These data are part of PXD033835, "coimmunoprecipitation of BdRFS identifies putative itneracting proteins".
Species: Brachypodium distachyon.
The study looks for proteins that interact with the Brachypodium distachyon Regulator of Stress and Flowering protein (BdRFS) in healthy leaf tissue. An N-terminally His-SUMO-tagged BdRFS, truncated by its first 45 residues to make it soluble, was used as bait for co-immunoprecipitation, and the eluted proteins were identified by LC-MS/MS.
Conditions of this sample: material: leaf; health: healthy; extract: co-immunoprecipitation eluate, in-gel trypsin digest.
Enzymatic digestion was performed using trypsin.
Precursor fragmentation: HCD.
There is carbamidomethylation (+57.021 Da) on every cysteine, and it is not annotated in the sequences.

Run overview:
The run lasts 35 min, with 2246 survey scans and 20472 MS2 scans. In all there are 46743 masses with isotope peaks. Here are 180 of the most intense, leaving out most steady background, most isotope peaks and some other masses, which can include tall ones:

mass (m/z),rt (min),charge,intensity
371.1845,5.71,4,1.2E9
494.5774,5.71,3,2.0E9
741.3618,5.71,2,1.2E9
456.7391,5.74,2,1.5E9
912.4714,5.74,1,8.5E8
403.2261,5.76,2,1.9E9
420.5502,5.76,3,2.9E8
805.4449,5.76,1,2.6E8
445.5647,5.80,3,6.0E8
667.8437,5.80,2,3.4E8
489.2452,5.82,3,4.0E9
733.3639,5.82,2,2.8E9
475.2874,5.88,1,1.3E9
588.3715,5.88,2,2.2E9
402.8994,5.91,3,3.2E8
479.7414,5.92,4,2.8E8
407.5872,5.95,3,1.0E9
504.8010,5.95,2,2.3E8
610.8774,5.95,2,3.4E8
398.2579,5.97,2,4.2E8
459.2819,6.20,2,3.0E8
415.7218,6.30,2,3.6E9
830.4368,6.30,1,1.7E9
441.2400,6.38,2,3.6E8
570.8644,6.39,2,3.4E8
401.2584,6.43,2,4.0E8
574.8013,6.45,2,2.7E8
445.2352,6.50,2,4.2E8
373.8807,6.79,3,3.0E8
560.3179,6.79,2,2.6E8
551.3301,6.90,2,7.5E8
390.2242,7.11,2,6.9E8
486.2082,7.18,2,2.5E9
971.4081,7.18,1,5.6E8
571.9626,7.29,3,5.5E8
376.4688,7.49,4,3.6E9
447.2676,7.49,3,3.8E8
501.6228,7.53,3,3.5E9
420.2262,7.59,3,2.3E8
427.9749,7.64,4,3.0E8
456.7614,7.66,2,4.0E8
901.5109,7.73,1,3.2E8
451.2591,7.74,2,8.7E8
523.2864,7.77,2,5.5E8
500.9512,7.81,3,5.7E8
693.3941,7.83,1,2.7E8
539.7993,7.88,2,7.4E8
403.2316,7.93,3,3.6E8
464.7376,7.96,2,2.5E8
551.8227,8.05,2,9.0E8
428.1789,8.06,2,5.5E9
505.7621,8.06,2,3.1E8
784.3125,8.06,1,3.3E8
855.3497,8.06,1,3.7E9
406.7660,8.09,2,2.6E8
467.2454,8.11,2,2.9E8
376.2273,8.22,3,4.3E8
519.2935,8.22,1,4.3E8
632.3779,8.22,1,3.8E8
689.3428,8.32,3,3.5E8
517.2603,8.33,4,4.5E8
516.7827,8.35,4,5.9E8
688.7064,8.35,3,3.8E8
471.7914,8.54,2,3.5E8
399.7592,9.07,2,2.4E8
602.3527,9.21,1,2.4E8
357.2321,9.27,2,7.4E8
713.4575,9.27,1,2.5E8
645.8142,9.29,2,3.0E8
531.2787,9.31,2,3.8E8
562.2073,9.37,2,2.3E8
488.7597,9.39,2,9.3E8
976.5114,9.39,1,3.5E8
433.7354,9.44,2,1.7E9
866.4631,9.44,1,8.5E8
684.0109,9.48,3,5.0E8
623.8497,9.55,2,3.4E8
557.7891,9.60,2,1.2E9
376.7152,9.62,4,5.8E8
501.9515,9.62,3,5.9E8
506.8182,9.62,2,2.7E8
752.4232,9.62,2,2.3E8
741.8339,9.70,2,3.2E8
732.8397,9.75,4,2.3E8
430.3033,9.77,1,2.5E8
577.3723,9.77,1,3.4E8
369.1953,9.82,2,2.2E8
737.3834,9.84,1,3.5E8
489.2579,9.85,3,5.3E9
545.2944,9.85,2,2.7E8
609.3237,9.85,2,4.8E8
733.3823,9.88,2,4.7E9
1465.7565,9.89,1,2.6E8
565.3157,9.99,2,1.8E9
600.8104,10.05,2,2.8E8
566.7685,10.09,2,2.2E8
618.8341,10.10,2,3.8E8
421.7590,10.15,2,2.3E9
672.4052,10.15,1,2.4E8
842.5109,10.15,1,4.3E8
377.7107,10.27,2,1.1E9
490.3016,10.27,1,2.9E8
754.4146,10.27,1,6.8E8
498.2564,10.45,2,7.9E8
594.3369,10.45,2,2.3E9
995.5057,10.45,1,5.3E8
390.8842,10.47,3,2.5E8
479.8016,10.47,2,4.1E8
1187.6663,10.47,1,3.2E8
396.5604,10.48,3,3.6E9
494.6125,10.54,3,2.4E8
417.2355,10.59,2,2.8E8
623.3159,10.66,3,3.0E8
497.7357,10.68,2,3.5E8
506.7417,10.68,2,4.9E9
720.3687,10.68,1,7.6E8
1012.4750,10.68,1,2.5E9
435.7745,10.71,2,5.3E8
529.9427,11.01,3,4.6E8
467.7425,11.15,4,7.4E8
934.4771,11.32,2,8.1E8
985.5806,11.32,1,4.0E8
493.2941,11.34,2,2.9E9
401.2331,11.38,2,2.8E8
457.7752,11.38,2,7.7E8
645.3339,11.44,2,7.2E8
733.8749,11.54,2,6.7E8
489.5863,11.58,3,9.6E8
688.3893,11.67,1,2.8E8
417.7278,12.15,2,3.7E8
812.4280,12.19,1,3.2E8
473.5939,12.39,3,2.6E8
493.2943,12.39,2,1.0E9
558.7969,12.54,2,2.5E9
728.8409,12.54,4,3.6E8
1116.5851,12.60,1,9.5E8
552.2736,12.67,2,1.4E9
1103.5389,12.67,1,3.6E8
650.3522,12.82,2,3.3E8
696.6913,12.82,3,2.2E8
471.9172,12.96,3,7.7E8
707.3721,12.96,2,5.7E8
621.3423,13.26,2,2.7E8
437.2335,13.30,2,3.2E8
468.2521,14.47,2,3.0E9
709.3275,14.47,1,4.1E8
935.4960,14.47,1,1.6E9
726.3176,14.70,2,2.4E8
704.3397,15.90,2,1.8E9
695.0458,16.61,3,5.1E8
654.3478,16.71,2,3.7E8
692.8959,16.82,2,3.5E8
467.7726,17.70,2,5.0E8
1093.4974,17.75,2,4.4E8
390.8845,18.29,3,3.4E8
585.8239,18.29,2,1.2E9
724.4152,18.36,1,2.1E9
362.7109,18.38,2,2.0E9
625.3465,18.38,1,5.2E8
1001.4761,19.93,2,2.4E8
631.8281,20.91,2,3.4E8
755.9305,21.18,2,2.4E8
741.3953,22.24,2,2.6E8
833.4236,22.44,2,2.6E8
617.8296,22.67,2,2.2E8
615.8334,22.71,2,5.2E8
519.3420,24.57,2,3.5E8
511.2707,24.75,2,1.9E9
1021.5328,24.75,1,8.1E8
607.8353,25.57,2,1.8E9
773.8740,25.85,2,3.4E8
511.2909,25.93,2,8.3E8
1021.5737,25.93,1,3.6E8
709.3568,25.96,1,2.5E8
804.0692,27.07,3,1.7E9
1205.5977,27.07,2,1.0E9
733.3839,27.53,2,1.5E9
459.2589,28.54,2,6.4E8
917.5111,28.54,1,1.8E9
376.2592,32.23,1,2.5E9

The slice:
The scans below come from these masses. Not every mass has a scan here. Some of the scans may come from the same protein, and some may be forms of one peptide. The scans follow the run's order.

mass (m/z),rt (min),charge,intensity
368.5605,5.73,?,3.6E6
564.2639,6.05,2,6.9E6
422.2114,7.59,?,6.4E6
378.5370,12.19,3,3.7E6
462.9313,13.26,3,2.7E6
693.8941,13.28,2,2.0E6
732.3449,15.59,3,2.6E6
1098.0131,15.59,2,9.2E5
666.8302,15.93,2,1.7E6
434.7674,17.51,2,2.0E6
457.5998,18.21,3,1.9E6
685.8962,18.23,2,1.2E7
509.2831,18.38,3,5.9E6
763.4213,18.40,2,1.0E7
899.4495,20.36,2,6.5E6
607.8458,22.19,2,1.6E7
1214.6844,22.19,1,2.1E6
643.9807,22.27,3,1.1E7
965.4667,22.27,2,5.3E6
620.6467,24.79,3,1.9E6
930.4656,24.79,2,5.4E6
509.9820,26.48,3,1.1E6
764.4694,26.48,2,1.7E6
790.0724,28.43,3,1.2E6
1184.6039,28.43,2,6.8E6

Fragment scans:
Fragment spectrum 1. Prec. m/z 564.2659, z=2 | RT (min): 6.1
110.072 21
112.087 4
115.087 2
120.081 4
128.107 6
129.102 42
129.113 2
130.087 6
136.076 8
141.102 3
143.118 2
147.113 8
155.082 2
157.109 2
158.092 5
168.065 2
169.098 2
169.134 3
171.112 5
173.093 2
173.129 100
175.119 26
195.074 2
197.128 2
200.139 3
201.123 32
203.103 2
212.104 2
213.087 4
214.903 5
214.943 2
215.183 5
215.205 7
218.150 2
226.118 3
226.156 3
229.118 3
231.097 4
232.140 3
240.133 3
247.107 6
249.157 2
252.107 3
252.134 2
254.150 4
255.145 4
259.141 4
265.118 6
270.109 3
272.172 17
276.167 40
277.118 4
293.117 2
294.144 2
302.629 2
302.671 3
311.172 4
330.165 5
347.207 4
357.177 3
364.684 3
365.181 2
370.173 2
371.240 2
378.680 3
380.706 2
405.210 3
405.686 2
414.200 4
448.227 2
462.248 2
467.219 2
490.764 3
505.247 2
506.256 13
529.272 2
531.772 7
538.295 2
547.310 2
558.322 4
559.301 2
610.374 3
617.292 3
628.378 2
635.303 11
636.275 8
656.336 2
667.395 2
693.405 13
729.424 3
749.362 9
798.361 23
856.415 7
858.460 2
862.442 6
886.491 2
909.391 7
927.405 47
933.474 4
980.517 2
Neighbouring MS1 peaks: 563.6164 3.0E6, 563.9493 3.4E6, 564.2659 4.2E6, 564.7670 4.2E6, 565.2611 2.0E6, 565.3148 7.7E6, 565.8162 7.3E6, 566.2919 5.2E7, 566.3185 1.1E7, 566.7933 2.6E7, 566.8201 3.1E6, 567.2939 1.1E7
Putative IDs:
1. TVEYETETR, 0.99
Labelled peaks:
112.087 imm R-NH3
129.113 imm R
136.076 imm Y
157.109 y1-H2O
158.092 y1-NH3
173.129 a2
175.119 y1
201.123 b2
203.103 ET-CO internal
213.087 ET-H2O internal
229.118 VE internal
231.097 ET internal
259.141 y2-NH3
276.167 y2
330.165 b3
405.210 y3
506.256 y4
617.292 y5-H2O
635.303 y5
798.361 y6
909.391 y7-H2O
927.405 y7

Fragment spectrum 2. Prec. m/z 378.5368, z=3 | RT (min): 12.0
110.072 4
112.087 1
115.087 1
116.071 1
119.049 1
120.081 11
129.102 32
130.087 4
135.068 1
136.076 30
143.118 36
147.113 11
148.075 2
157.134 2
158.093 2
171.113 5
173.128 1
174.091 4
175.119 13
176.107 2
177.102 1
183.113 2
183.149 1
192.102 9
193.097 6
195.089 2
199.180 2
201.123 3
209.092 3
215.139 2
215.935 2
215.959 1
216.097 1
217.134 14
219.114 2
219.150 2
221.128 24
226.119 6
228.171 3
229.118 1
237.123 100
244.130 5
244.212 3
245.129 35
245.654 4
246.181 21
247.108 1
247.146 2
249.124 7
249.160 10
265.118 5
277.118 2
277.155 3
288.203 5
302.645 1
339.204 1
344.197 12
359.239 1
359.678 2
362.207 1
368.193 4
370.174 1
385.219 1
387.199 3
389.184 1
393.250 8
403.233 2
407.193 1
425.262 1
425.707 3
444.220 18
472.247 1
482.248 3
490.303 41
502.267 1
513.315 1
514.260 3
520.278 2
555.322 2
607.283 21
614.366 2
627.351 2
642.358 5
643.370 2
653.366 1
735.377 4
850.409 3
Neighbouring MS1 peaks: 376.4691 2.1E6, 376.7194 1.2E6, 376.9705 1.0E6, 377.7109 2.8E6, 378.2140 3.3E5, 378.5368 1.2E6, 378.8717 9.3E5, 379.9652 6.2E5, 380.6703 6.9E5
Putative IDs:
1. GLLDKYGPDR, 0.99
Labelled peaks:
112.087 imm R-NH3
136.076 imm Y
143.118 a2
158.093 y1-NH3
171.113 b2
175.119 y1
359.678 y6-NH3(2+)
368.193 y6(2+)
370.174 y3-NH3
387.199 y3
407.193 DKY internal
425.707 y7(2+)
444.220 y4
482.248 y8(2+)
520.278 LDKY internal
607.283 y5
735.377 y6
850.409 y7

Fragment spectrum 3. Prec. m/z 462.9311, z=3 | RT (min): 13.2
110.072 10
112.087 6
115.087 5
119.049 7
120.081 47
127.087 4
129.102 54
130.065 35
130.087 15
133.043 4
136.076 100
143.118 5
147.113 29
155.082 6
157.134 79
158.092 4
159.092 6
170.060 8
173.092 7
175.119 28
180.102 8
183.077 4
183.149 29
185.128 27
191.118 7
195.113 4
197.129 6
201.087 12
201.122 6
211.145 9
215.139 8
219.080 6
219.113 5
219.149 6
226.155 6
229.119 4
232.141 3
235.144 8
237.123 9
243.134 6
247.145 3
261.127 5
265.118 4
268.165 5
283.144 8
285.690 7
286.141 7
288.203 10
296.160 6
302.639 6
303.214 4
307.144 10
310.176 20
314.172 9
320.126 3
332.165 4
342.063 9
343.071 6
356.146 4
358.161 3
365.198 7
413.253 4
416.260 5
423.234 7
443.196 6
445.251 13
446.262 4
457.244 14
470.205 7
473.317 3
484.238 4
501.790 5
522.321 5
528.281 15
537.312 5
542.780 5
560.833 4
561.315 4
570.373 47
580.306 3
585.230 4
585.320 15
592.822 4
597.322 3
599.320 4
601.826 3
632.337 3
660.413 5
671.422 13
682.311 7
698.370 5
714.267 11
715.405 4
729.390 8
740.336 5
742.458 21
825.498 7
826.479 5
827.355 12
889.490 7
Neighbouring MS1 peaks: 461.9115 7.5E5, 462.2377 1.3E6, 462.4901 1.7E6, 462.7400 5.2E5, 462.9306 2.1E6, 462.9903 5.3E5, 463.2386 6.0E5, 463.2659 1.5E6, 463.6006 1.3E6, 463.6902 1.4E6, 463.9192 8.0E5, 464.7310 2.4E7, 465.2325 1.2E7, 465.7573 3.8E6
Putative IDs:
1. ALEALM(ox)ATPGIKR, 0.99
Labelled peaks:
112.087 imm R-NH3
157.134 a2
158.092 y1-NH3
175.119 y1
185.128 b2
268.165 PGI internal
285.690 y5(2+)
296.160 b3-H2O
303.214 y2
314.172 b3
320.126 M(ox)AT internal
332.165 ALM(ox) internal
413.253 y8-CH4SO(2+)
445.251 y8(2+)
473.317 y4
501.790 y9(2+)
537.312 y10(2+)
570.373 y5
592.822 y11-H2O(2+)
601.826 y11(2+)
671.422 y6
742.458 y7
825.498 y8-CH4SO
889.490 y8

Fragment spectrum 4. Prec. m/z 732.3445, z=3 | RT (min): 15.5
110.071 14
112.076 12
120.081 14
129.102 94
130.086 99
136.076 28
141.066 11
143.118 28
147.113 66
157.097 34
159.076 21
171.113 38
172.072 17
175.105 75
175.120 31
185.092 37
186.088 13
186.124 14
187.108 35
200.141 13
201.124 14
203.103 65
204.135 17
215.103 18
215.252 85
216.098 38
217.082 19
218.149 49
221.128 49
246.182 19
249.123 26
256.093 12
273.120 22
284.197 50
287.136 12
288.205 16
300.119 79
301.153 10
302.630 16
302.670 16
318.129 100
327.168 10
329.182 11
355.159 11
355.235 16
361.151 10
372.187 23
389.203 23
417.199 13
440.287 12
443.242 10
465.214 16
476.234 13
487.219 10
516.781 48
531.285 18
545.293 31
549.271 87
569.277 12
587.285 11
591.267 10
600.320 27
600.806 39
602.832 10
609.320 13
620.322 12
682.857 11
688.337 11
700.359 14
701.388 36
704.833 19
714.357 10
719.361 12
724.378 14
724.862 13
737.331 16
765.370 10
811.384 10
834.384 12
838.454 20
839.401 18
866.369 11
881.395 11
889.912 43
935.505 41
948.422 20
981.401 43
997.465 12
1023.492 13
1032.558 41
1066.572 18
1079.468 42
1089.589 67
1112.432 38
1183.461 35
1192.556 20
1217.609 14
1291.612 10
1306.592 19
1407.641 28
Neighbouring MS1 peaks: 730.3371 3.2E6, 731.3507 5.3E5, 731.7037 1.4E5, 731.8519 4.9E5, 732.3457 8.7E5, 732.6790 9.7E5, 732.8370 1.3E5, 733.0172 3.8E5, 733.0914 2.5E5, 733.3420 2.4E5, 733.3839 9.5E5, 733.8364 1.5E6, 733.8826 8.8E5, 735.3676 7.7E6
Putative IDs:
1. TTDVTGNVTNIMNDKDEEAK, 0.99
Labelled peaks:
129.102 y1-H2O
130.086 y1-NH3
147.113 y1
175.105 a2
185.092 b2-H2O
200.141 y2-H2O
201.124 y2-NH3
203.103 b2
218.149 y2
273.120 TGN internal
300.119 b3-H2O
318.129 b3
329.182 y3-H2O
372.187 VTGN internal
389.203 a4
417.199 b4
476.234 y4
591.267 y5
719.361 y6
834.384 y7
839.401 y15(2+)
881.395 y16-NH3(2+)
889.912 y16(2+)
948.422 y8
1079.468 y9
1192.556 y10
1306.592 y11
1407.641 y12

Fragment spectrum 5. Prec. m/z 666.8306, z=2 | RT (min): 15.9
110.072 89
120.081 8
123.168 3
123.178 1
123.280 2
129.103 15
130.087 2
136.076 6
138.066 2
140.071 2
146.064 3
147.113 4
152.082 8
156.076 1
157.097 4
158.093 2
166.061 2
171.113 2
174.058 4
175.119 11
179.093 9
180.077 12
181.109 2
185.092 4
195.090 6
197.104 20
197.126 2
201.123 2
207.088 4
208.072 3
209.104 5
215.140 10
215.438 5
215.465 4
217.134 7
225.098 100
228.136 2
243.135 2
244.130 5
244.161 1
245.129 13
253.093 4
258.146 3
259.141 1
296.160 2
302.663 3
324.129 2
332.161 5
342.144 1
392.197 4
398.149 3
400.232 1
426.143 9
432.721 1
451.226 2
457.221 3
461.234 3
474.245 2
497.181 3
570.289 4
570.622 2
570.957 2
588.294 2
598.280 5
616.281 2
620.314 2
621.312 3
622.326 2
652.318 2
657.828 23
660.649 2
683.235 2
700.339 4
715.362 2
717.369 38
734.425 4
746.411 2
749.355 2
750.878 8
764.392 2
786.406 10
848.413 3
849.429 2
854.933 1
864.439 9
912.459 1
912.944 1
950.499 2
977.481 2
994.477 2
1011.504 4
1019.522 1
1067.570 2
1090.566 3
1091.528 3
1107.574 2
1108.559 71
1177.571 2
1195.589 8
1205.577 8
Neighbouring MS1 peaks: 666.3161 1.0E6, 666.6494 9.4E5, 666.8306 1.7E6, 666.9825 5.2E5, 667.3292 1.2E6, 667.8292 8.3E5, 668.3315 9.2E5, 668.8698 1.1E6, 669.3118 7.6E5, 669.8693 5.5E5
Putative IDs:
1. HSPFFPGYRPQ, 0.99
Labelled peaks:
110.072 imm H
120.081 imm F
136.076 imm Y
157.097 SP-CO internal
185.092 SP internal
197.104 a2
207.088 b2-H2O
217.134 PF-CO internal
225.098 b2
244.130 y2
245.129 PF internal
332.161 SPF internal
392.197 PFF internal
400.232 y3
432.721 y7(2+)
474.245 PGYR internal
598.280 b5-H2O
620.314 y5
657.828 precursor-H2O(2+)
700.339 y6-NH3
717.369 y6
864.439 y7
994.477 y8-NH3
1011.504 y8
1091.528 y9-NH3
1108.559 y9
1177.571 y10-H2O
1195.589 y10

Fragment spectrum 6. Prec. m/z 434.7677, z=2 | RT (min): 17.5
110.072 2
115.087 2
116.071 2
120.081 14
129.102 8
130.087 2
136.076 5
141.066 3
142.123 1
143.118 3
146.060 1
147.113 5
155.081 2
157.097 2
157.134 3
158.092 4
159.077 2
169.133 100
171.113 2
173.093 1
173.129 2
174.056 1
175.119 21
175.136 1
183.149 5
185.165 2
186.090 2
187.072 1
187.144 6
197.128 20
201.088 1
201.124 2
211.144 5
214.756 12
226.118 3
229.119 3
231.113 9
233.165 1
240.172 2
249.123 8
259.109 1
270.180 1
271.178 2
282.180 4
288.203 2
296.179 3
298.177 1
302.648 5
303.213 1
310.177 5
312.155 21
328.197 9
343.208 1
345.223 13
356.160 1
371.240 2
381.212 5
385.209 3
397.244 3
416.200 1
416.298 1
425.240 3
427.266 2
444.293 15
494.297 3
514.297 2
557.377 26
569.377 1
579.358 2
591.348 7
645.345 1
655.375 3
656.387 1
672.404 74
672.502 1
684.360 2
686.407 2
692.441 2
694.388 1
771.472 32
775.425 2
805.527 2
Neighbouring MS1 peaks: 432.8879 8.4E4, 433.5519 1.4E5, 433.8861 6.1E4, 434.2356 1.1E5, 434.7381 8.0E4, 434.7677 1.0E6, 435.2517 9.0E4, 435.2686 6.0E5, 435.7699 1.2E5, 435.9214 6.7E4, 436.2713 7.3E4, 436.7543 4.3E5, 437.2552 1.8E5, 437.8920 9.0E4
Putative IDs:
1. PVDLVGIR, 0.99
Labelled peaks:
129.102 VG-CO internal
143.118 GI-CO internal
157.097 VG internal
158.092 y1-NH3
169.133 a2
171.113 GI internal
175.119 y1
197.128 b2
201.124 DL-CO internal
229.119 DL internal
270.180 LVG internal
271.178 y2-NH3
288.203 y2
312.155 b3
328.197 y3-NH3
345.223 y3
385.209 DLVG internal
397.244 a4
425.240 b4
427.266 y4-NH3
444.293 y4
557.377 y5
655.375 y6-NH3
672.404 y6
771.472 y7

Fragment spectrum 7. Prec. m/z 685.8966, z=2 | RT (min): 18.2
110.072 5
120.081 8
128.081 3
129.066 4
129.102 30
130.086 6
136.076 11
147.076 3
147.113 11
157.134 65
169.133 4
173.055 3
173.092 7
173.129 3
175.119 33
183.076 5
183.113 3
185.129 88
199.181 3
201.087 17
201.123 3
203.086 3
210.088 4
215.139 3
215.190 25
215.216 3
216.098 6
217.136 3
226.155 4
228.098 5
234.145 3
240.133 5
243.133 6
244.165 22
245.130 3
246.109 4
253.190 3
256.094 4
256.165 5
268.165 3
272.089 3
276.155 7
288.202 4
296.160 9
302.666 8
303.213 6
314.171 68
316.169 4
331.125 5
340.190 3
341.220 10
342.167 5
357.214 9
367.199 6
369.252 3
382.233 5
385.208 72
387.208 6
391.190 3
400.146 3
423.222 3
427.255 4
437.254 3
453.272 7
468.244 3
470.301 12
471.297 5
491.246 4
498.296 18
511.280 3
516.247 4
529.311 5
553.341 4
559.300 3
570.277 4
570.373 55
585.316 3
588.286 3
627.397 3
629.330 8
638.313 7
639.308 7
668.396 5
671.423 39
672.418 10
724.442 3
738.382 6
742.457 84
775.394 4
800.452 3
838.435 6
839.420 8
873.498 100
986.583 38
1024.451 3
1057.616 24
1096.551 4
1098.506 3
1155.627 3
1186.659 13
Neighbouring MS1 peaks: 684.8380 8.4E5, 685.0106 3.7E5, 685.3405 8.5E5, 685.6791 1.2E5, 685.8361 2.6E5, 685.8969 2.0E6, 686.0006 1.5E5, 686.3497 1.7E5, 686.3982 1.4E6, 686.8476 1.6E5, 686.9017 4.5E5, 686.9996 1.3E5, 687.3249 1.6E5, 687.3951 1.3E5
Relative to scan 3, this peptide measures about 15.99 Da lighter. The peaks in common include that scan's b2, b3, y1, y2, y5, y6 and y7. Shifted by that mass, divided by the ion's charge: scan 3's y8 to 873.498, y8(2+) to 437.254, y10(2+) to 529.311.
Putative IDs:
1. ALEALMATPGIKR, 0.99
Labelled peaks:
157.134 a2
173.092 AT internal
175.119 y1
183.076 EA-H2O internal
185.129 b2
201.087 EA internal
203.086 MA internal
215.139 LE-CO internal
217.136 LM-CO internal
243.133 LE internal
245.130 LM internal
268.165 PGI internal
296.160 b3-H2O
303.213 y2
314.171 b3
316.169 ALM internal
357.214 a4
367.199 b4-H2O
385.208 b4
387.208 ALMA internal
427.255 LEAL internal
437.254 y8(2+)
498.296 b5
529.311 y10(2+)
553.341 y5-NH3
570.373 y5
585.316 y11-NH3(2+)
629.330 b6
671.423 y6
724.442 y7-H2O
742.457 y7
873.498 y8
986.583 y9
1057.616 y10
1186.659 y11

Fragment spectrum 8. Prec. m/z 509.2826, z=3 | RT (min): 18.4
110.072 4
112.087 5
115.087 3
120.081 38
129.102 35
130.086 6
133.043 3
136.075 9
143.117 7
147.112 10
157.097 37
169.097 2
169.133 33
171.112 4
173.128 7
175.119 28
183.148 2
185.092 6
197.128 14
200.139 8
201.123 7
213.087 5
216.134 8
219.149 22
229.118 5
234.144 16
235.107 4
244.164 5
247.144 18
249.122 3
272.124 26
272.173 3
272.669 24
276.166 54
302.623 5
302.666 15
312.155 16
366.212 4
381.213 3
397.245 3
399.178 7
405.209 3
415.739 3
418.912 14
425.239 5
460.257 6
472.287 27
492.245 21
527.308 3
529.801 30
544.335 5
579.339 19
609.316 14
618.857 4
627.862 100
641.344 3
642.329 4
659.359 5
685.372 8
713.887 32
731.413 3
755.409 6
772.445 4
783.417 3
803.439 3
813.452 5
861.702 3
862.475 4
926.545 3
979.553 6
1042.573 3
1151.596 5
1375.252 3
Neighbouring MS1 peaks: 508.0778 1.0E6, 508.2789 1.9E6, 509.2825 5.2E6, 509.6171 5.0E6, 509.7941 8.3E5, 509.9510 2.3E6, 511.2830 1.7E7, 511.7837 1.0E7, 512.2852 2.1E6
Putative IDs:
1. VGDPVDLVGIRETR, 0.99
Labelled peaks:
112.087 imm R-NH3
129.102 a2
143.117 GI-CO internal
157.097 b2
169.133 PV-CO internal
171.112 GI internal
175.119 y1
185.092 DP-CO internal
197.128 PV internal
201.123 DL-CO internal
213.087 DP internal
229.118 DL internal
272.124 b3
276.166 y2
312.155 DPV internal
366.212 y6(2+)
405.209 y3
418.912 y11(3+)
425.239 PVDL internal
472.287 y8(2+)
529.801 y9(2+)
579.339 y10(2+)
618.857 y11-H2O(2+)
627.862 y11(2+)
685.372 y12(2+)
713.887 y13(2+)
731.413 y6
813.452 y7-NH3
926.545 y8-NH3

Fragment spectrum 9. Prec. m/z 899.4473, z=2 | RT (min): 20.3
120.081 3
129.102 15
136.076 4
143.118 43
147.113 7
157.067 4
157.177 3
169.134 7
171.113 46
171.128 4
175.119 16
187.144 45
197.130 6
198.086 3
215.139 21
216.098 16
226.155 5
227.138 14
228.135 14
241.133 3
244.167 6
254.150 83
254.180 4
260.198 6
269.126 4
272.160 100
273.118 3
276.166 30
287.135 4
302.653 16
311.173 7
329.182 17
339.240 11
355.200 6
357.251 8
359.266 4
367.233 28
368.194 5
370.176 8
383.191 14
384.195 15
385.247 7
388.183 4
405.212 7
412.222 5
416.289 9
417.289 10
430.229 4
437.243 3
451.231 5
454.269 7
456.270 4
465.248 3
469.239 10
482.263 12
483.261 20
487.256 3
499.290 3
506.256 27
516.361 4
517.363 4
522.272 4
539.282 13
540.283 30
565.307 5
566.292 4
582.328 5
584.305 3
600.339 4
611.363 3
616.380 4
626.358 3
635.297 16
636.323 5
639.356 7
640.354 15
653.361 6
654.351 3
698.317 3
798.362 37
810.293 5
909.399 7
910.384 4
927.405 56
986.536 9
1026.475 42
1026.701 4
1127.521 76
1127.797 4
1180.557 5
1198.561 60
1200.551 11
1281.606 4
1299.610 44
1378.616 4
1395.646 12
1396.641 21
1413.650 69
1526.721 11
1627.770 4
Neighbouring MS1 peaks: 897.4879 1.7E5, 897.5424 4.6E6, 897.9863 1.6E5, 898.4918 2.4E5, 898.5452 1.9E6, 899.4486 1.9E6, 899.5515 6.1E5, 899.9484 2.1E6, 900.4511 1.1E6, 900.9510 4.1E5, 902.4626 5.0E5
Compared with scan 1, this peptide measures about 670.36 Da heavier. The peaks in common include that scan's y1, y2, y3, y4, y5, y6 and y7.
Putative IDs:
1. GITINTATVEYETETR, 0.99
Labelled peaks:
136.076 imm Y
143.118 a2
171.113 b2
175.119 y1
187.144 IT-CO internal
197.130 IT-H2O internal
198.086 NT-H2O internal
215.139 IT internal
216.098 NT internal
228.135 IN internal
244.167 a3
254.150 b3-H2O
269.126 NTA-H2O internal
272.160 b3
276.166 y2
287.135 NTA internal
311.173 TIN-H2O internal
329.182 TIN internal
357.251 a4
367.233 b4-H2O
385.247 b4
388.183 y3-NH3
405.212 y3
430.229 TINT internal
482.263 b5-NH3
499.290 b5
506.256 y4
582.328 b6-H2O
600.339 b6
635.297 y5
653.361 b7-H2O
654.351 b7-NH3
698.317 y12-H2O(2+)
798.362 y6
909.399 y7-H2O
910.384 y7-NH3
927.405 y7
1026.475 y8
1127.521 y9
1180.557 y10-H2O
1198.561 y10
1281.606 y11-H2O
1299.610 y11
1395.646 y12-H2O
1413.650 y12
1526.721 y13
1627.770 y14

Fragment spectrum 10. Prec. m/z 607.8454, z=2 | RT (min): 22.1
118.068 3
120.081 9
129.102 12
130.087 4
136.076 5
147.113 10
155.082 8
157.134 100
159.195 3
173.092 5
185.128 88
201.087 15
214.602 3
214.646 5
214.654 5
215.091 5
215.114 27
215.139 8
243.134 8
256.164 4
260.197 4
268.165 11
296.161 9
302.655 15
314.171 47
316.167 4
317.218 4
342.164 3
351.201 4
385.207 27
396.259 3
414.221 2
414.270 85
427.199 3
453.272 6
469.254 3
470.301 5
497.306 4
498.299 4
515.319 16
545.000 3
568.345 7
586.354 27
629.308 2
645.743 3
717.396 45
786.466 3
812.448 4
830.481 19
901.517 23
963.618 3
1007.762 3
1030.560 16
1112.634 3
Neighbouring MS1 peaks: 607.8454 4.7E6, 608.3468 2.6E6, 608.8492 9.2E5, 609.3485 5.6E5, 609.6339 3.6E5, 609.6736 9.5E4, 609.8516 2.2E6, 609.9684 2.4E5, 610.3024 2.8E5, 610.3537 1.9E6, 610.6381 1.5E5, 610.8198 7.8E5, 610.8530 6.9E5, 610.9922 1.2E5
Compared with scan 7, the neutral mass is about 156.10 Da lighter. Recurring here: that scan's b2, b3 and b4. Moved by the same mass: scan 7's y2 to 147.113 (y1 here), y5 to 414.270 (y4 here), y6 to 515.319 (y5 here), y7 to 586.354 (y6 here), y8 to 717.396 (y7 here).
Putative IDs:
1. ALEALMATPGIK, 0.99
Labelled peaks:
129.102 y1-H2O
130.087 y1-NH3
147.113 y1
155.082 PG internal
157.134 a2
173.092 AT internal
185.128 b2
201.087 EA internal
215.139 LE-CO internal
243.134 LE internal
260.197 y2
268.165 PGI internal
296.161 b3-H2O
314.171 b3
316.167 ALM internal
317.218 y3
385.207 b4
396.259 y4-H2O
414.270 y4
497.306 y5-H2O
515.319 y5
568.345 y6-H2O
586.354 y6
717.396 y7
830.481 y8
901.517 y9
1030.560 y10

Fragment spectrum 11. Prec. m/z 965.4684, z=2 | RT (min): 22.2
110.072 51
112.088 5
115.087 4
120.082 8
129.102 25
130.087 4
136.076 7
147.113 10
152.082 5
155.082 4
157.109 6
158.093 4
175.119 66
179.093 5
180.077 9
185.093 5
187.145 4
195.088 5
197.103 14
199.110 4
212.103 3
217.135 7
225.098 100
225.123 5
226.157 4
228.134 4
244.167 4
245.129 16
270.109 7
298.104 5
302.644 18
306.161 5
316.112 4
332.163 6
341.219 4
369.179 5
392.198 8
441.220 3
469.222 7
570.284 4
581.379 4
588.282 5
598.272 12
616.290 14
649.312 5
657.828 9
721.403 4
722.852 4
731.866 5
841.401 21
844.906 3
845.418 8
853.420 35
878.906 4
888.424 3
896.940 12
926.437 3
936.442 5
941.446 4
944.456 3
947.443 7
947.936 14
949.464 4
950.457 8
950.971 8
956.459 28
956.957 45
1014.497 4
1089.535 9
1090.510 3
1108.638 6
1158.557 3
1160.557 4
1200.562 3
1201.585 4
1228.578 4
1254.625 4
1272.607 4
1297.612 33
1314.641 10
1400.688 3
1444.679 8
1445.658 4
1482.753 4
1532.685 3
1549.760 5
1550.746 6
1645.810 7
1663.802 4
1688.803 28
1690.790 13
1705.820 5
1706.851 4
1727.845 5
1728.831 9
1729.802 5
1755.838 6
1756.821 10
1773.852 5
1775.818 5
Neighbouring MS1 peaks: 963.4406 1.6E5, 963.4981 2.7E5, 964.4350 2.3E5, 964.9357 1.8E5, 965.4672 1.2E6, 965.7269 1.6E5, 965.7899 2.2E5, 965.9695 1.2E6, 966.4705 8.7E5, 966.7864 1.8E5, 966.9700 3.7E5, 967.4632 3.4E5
Relative to scan 5, this peptide measures about 597.28 Da heavier. Recurring here: scan 5's b2. Moved by the same mass: that scan's y2 to 841.401 (y6 here), y9 to 1705.820 (y13 here).
Putative IDs:
1. HSPFFPGYRPQFYMR, 0.99
Labelled peaks:
110.072 imm H
112.088 imm R-NH3
120.082 imm F
136.076 imm Y
155.082 PG internal
157.109 y1-H2O
158.093 y1-NH3
175.119 y1
185.093 SP internal
197.103 a2
217.135 PF-CO internal
225.098 b2
245.129 PF internal
306.161 y2
332.163 SPF internal
392.198 PFF internal
469.222 b4
598.272 b5-H2O
616.290 b5
649.312 b11-NH3(2+)
657.828 b11(2+)
722.852 b12-NH3(2+)
841.401 y6
844.906 y13-NH3(2+)
853.420 y13(2+)
888.424 y14-NH3(2+)
896.940 y14(2+)
956.459 precursor-H2O(2+)
956.957 precursor-NH3(2+)
1089.535 b9
1160.557 y8
1200.562 y9-NH3
1297.612 b11-NH3
1314.641 b11
1444.679 b12-NH3
1688.803 y13-NH3
1705.820 y13
1755.838 b14
1775.818 y14-NH3

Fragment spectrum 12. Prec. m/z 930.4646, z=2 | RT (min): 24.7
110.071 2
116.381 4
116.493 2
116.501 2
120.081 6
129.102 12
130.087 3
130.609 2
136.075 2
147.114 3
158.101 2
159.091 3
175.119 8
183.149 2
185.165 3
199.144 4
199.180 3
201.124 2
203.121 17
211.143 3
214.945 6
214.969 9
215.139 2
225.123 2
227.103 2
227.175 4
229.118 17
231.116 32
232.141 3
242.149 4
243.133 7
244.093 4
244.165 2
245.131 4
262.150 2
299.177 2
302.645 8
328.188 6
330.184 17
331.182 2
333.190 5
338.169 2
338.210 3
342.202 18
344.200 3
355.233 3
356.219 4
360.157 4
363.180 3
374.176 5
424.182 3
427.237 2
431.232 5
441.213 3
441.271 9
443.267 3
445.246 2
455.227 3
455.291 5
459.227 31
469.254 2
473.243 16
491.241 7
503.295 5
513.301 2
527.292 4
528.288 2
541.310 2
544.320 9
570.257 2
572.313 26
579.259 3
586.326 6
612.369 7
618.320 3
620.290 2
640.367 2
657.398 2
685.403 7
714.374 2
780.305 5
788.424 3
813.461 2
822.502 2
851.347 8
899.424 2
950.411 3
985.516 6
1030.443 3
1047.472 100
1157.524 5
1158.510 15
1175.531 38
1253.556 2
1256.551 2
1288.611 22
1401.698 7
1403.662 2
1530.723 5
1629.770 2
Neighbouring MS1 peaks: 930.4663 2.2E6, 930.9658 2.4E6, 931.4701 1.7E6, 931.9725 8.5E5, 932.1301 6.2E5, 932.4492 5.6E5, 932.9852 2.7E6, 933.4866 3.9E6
Putative IDs:
1. MVVELIQPVACEQGMR, 0.99
Labelled peaks:
175.119 y1
199.144 VV internal
199.180 LI-CO internal
201.124 VE-CO internal
203.121 a2
215.139 EL-CO internal
225.123 EL-H2O internal
227.175 LI internal
229.118 VE internal
231.116 b2
242.149 IQ internal
243.133 EL internal
328.188 VVE internal
330.184 b3
338.210 ELI-H2O internal
342.202 VEL internal
355.233 LIQ internal
356.219 ELI internal
363.180 y3
431.232 a4
441.213 b4-H2O
441.271 VVEL internal
459.227 b4
491.241 y4
544.320 a5
572.313 b5
579.259 y10-H2O(2+)
620.290 y5
657.398 a6
685.403 b6
780.305 y6
813.461 b7
851.347 y7
950.411 y8
1030.443 y9-NH3
1047.472 y9
1157.524 y10-H2O
1158.510 y10-NH3
1175.531 y10
1288.611 y11
1401.698 y12
1530.723 y13

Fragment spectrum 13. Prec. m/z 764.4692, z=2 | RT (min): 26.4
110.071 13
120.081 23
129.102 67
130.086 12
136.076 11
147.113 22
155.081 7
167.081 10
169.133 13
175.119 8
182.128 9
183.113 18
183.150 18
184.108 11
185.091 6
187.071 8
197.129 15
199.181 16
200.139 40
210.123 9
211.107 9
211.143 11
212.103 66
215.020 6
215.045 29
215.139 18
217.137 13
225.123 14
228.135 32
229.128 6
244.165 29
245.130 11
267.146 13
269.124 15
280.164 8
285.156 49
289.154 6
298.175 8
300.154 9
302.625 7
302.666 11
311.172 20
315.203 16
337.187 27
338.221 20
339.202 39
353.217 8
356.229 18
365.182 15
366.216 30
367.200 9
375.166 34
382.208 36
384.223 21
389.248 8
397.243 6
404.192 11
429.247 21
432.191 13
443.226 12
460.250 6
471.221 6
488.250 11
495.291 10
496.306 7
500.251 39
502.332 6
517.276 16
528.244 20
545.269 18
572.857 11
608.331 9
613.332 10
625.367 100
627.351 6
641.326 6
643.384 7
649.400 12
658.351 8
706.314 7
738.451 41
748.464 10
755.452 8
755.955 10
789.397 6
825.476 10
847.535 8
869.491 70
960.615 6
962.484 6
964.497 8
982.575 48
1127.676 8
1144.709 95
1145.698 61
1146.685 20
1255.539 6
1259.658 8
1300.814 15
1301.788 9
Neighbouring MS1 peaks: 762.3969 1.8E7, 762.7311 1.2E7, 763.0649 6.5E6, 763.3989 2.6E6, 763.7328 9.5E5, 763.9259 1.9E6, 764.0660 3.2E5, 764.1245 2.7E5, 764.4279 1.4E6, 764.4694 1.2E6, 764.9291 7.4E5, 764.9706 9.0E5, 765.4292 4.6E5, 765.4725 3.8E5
Putative IDs:
1. QVGVPSIVVFLNKK, 0.99
Labelled peaks:
120.081 imm F
129.102 y1-H2O
130.086 y1-NH3
147.113 y1
200.139 a2
210.123 b2-H2O
211.107 b2-NH3
228.135 b2
267.146 b3-H2O
280.164 PSI-H2O internal
285.156 b3
298.175 PSI internal
353.217 VGVP internal
356.229 a4
366.216 b4-H2O
367.200 b4-NH3
384.223 b4
389.248 y3
397.243 VPSI internal
502.332 y4
572.857 y10(2+)
649.400 y5
748.464 y6
755.452 precursor-H2O(2+)
755.955 precursor-NH3(2+)
847.535 y7
960.615 y8
1127.676 y10-NH3
1144.709 y10
1300.814 y12
Probably co-isolated: LGPNYLMLPVNAPK (2+, m/z 763.93): y2 244.165, y3 315.203, b4 382.208, y4 429.247, b5 545.269, y6 625.367, b6 658.351, y7 738.451, b7 789.397, y8 869.491, y9 982.575

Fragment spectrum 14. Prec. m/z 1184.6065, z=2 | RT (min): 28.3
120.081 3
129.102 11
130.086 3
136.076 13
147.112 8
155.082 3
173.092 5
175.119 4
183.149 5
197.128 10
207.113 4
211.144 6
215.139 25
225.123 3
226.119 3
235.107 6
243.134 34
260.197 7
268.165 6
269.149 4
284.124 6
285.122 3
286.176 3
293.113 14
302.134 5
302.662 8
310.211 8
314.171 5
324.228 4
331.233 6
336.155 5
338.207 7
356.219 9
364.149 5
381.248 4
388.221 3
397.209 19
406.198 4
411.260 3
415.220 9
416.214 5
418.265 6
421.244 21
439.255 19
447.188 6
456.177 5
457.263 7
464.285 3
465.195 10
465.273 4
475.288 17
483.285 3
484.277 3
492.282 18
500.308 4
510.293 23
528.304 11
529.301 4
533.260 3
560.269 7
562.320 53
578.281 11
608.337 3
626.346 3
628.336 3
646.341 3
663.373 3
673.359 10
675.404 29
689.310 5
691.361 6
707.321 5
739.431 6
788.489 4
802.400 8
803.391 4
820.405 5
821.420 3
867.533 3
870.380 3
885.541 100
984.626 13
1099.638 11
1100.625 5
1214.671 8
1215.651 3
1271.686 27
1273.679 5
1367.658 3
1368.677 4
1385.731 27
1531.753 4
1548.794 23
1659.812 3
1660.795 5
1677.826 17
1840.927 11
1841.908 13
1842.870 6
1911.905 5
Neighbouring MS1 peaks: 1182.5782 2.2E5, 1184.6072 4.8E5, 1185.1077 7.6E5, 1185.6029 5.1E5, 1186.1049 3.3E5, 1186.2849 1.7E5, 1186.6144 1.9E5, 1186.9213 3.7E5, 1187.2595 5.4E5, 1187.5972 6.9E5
Putative IDs:
1. ELLTAYEYNGDDVPIISGSALK, 0.99
Labelled peaks:
129.102 y1-H2O
130.086 y1-NH3
136.076 imm Y
147.112 y1
155.082 TA-H2O internal
173.092 TA internal
183.149 PI-CO internal
197.128 VP internal
207.113 AY-CO internal
211.144 PI internal
215.139 a2
225.123 b2-H2O
235.107 AY internal
243.134 b2
260.197 y2
268.165 LTA-H2O internal
286.176 LTA internal
293.113 YE internal
310.211 VPI internal
324.228 PII internal
331.233 y3
336.155 TAY internal
338.207 b3-H2O
356.219 b3
364.149 AYE internal
411.260 PIIS internal
418.265 y4
439.255 b4-H2O
456.177 YEY internal
457.263 b4
465.195 TAYE internal
475.288 y5
500.308 a5
510.293 b5-H2O
528.304 b5
562.320 y6
663.373 a6
673.359 b6-H2O
675.404 y7
691.361 b6
788.489 y8
802.400 b7-H2O
820.405 b7
867.533 y9-H2O
885.541 y9
1099.638 y11
1214.671 y12
1271.686 y13
1385.731 y14
1531.753 y15-NH3
1548.794 y15
1659.812 y16-H2O
1660.795 y16-NH3
1677.826 y16

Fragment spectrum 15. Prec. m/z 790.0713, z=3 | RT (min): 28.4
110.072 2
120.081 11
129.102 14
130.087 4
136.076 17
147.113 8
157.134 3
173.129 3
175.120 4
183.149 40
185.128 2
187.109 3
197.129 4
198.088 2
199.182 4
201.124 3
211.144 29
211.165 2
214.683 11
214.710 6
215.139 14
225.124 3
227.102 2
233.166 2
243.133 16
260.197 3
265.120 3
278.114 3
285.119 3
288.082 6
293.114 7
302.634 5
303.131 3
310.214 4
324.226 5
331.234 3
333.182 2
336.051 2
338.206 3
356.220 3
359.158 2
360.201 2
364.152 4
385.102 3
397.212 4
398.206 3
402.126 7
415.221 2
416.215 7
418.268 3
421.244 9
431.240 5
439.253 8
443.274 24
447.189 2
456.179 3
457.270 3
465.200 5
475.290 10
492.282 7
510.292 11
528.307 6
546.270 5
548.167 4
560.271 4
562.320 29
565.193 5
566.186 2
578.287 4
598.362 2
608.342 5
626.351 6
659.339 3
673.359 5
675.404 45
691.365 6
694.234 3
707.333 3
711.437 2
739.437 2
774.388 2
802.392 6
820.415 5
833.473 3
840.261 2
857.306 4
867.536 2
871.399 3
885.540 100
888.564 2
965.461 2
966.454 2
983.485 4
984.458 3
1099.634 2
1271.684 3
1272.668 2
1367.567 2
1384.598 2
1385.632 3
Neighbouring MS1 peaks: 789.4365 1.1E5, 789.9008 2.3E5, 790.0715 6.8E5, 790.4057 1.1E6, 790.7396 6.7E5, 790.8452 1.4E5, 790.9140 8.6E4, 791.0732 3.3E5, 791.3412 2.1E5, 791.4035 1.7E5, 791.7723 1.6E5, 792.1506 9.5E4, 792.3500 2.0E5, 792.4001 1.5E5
The same neutral mass as scan 14, at another charge and at about the same time. Shared peaks include scan 14's y3, y4, y5, y6, y7, y9, y11 and y13.
Putative IDs:
1. ELLTAYEYNGDDVPIISGSALK, 0.99
Labelled peaks:
129.102 y1-H2O
130.087 y1-NH3
136.076 imm Y
147.113 y1
157.134 AL-CO internal
183.149 PI-CO internal
185.128 AL internal
197.129 VP internal
201.124 y4-NH3(2+)
211.144 PI internal
215.139 a2
225.124 b2-H2O
243.133 b2
260.197 y2
265.120 YE-CO internal
278.114 YN internal
288.082 GDD internal
293.114 YE internal
303.131 SGSA internal
310.214 VPI internal
324.226 PII internal
331.234 y3
338.206 y7(2+)
356.220 b3
364.152 AYE internal
402.126 NGDD internal
418.268 y4
439.253 b4-H2O
443.274 y9(2+)
456.179 YEY internal
457.270 b4
465.200 TAYE internal
475.290 y5
510.292 b5-H2O
528.307 b5
562.320 y6
673.359 b6-H2O
675.404 y7
691.365 b6
802.392 b7-H2O
820.415 b7
867.536 y9-H2O
885.540 y9
965.461 b8-H2O
983.485 b8
1099.634 y11
1271.684 y13
1367.567 b12-NH3
1384.598 b12

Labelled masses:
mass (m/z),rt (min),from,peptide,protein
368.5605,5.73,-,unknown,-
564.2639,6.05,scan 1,TVEYETETR,Elongation factor Tu (I1IB68)
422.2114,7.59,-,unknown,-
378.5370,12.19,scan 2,GLLDKYGPDR,Pyruvate dehydrogenase E1 component subunit beta (I1I8Z9)
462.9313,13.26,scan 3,ALEALM(ox)ATPGIKR,Elongation factor Tu (I1IB68)
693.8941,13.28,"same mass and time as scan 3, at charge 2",ALEALM(ox)ATPGIKR,Elongation factor Tu (I1IB68)
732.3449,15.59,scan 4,TTDVTGNVTNIMNDKDEEAK,Elongation factor Tu (I1IB68)
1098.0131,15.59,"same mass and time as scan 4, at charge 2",TTDVTGNVTNIMNDKDEEAK,Elongation factor Tu (I1IB68)
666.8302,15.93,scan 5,HSPFFPGYRPQ,Elongation factor Tu (I1IB68)
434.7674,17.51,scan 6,PVDLVGIR,Elongation factor Tu (I1IB68)
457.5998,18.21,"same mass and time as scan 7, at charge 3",ALEALMATPGIKR,Elongation factor Tu (I1IB68)
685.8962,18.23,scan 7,ALEALMATPGIKR,Elongation factor Tu (I1IB68)
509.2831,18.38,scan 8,VGDPVDLVGIRETR,Elongation factor Tu (I1IB68)
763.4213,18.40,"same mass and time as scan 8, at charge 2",VGDPVDLVGIRETR,Elongation factor Tu (I1IB68)
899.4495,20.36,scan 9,GITINTATVEYETETR,Elongation factor Tu (I1IB68)
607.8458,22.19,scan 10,ALEALMATPGIK,Elongation factor Tu (I1IB68)
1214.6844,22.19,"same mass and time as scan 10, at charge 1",ALEALMATPGIK,Elongation factor Tu (I1IB68)
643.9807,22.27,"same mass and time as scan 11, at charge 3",HSPFFPGYRPQFYMR,Elongation factor Tu (I1IB68)
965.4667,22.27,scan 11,HSPFFPGYRPQFYMR,Elongation factor Tu (I1IB68)
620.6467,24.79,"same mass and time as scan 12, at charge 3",MVVELIQPVACEQGMR,Elongation factor Tu (I1IB68)
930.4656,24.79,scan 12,MVVELIQPVACEQGMR,Elongation factor Tu (I1IB68)
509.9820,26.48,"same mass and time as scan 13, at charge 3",QVGVPSIVVFLNKK,Elongation factor Tu (I1IB68)
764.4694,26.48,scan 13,QVGVPSIVVFLNKK,Elongation factor Tu (I1IB68)
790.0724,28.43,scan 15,ELLTAYEYNGDDVPIISGSALK,Elongation factor Tu (I1IB68)
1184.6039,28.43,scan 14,ELLTAYEYNGDDVPIISGSALK,Elongation factor Tu (I1IB68)

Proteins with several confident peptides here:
- Scans 1, 3, 4, 5, 6, 7, 8, 9, 10, 11, 12, 13, 14 and 15: 12 peptides of Elongation factor Tu (LOC100830133, I1IB68). These scans cover residues 122-137, 187-200, 218-252, 311-324, 392-426 and 436-451 of its 471 residues.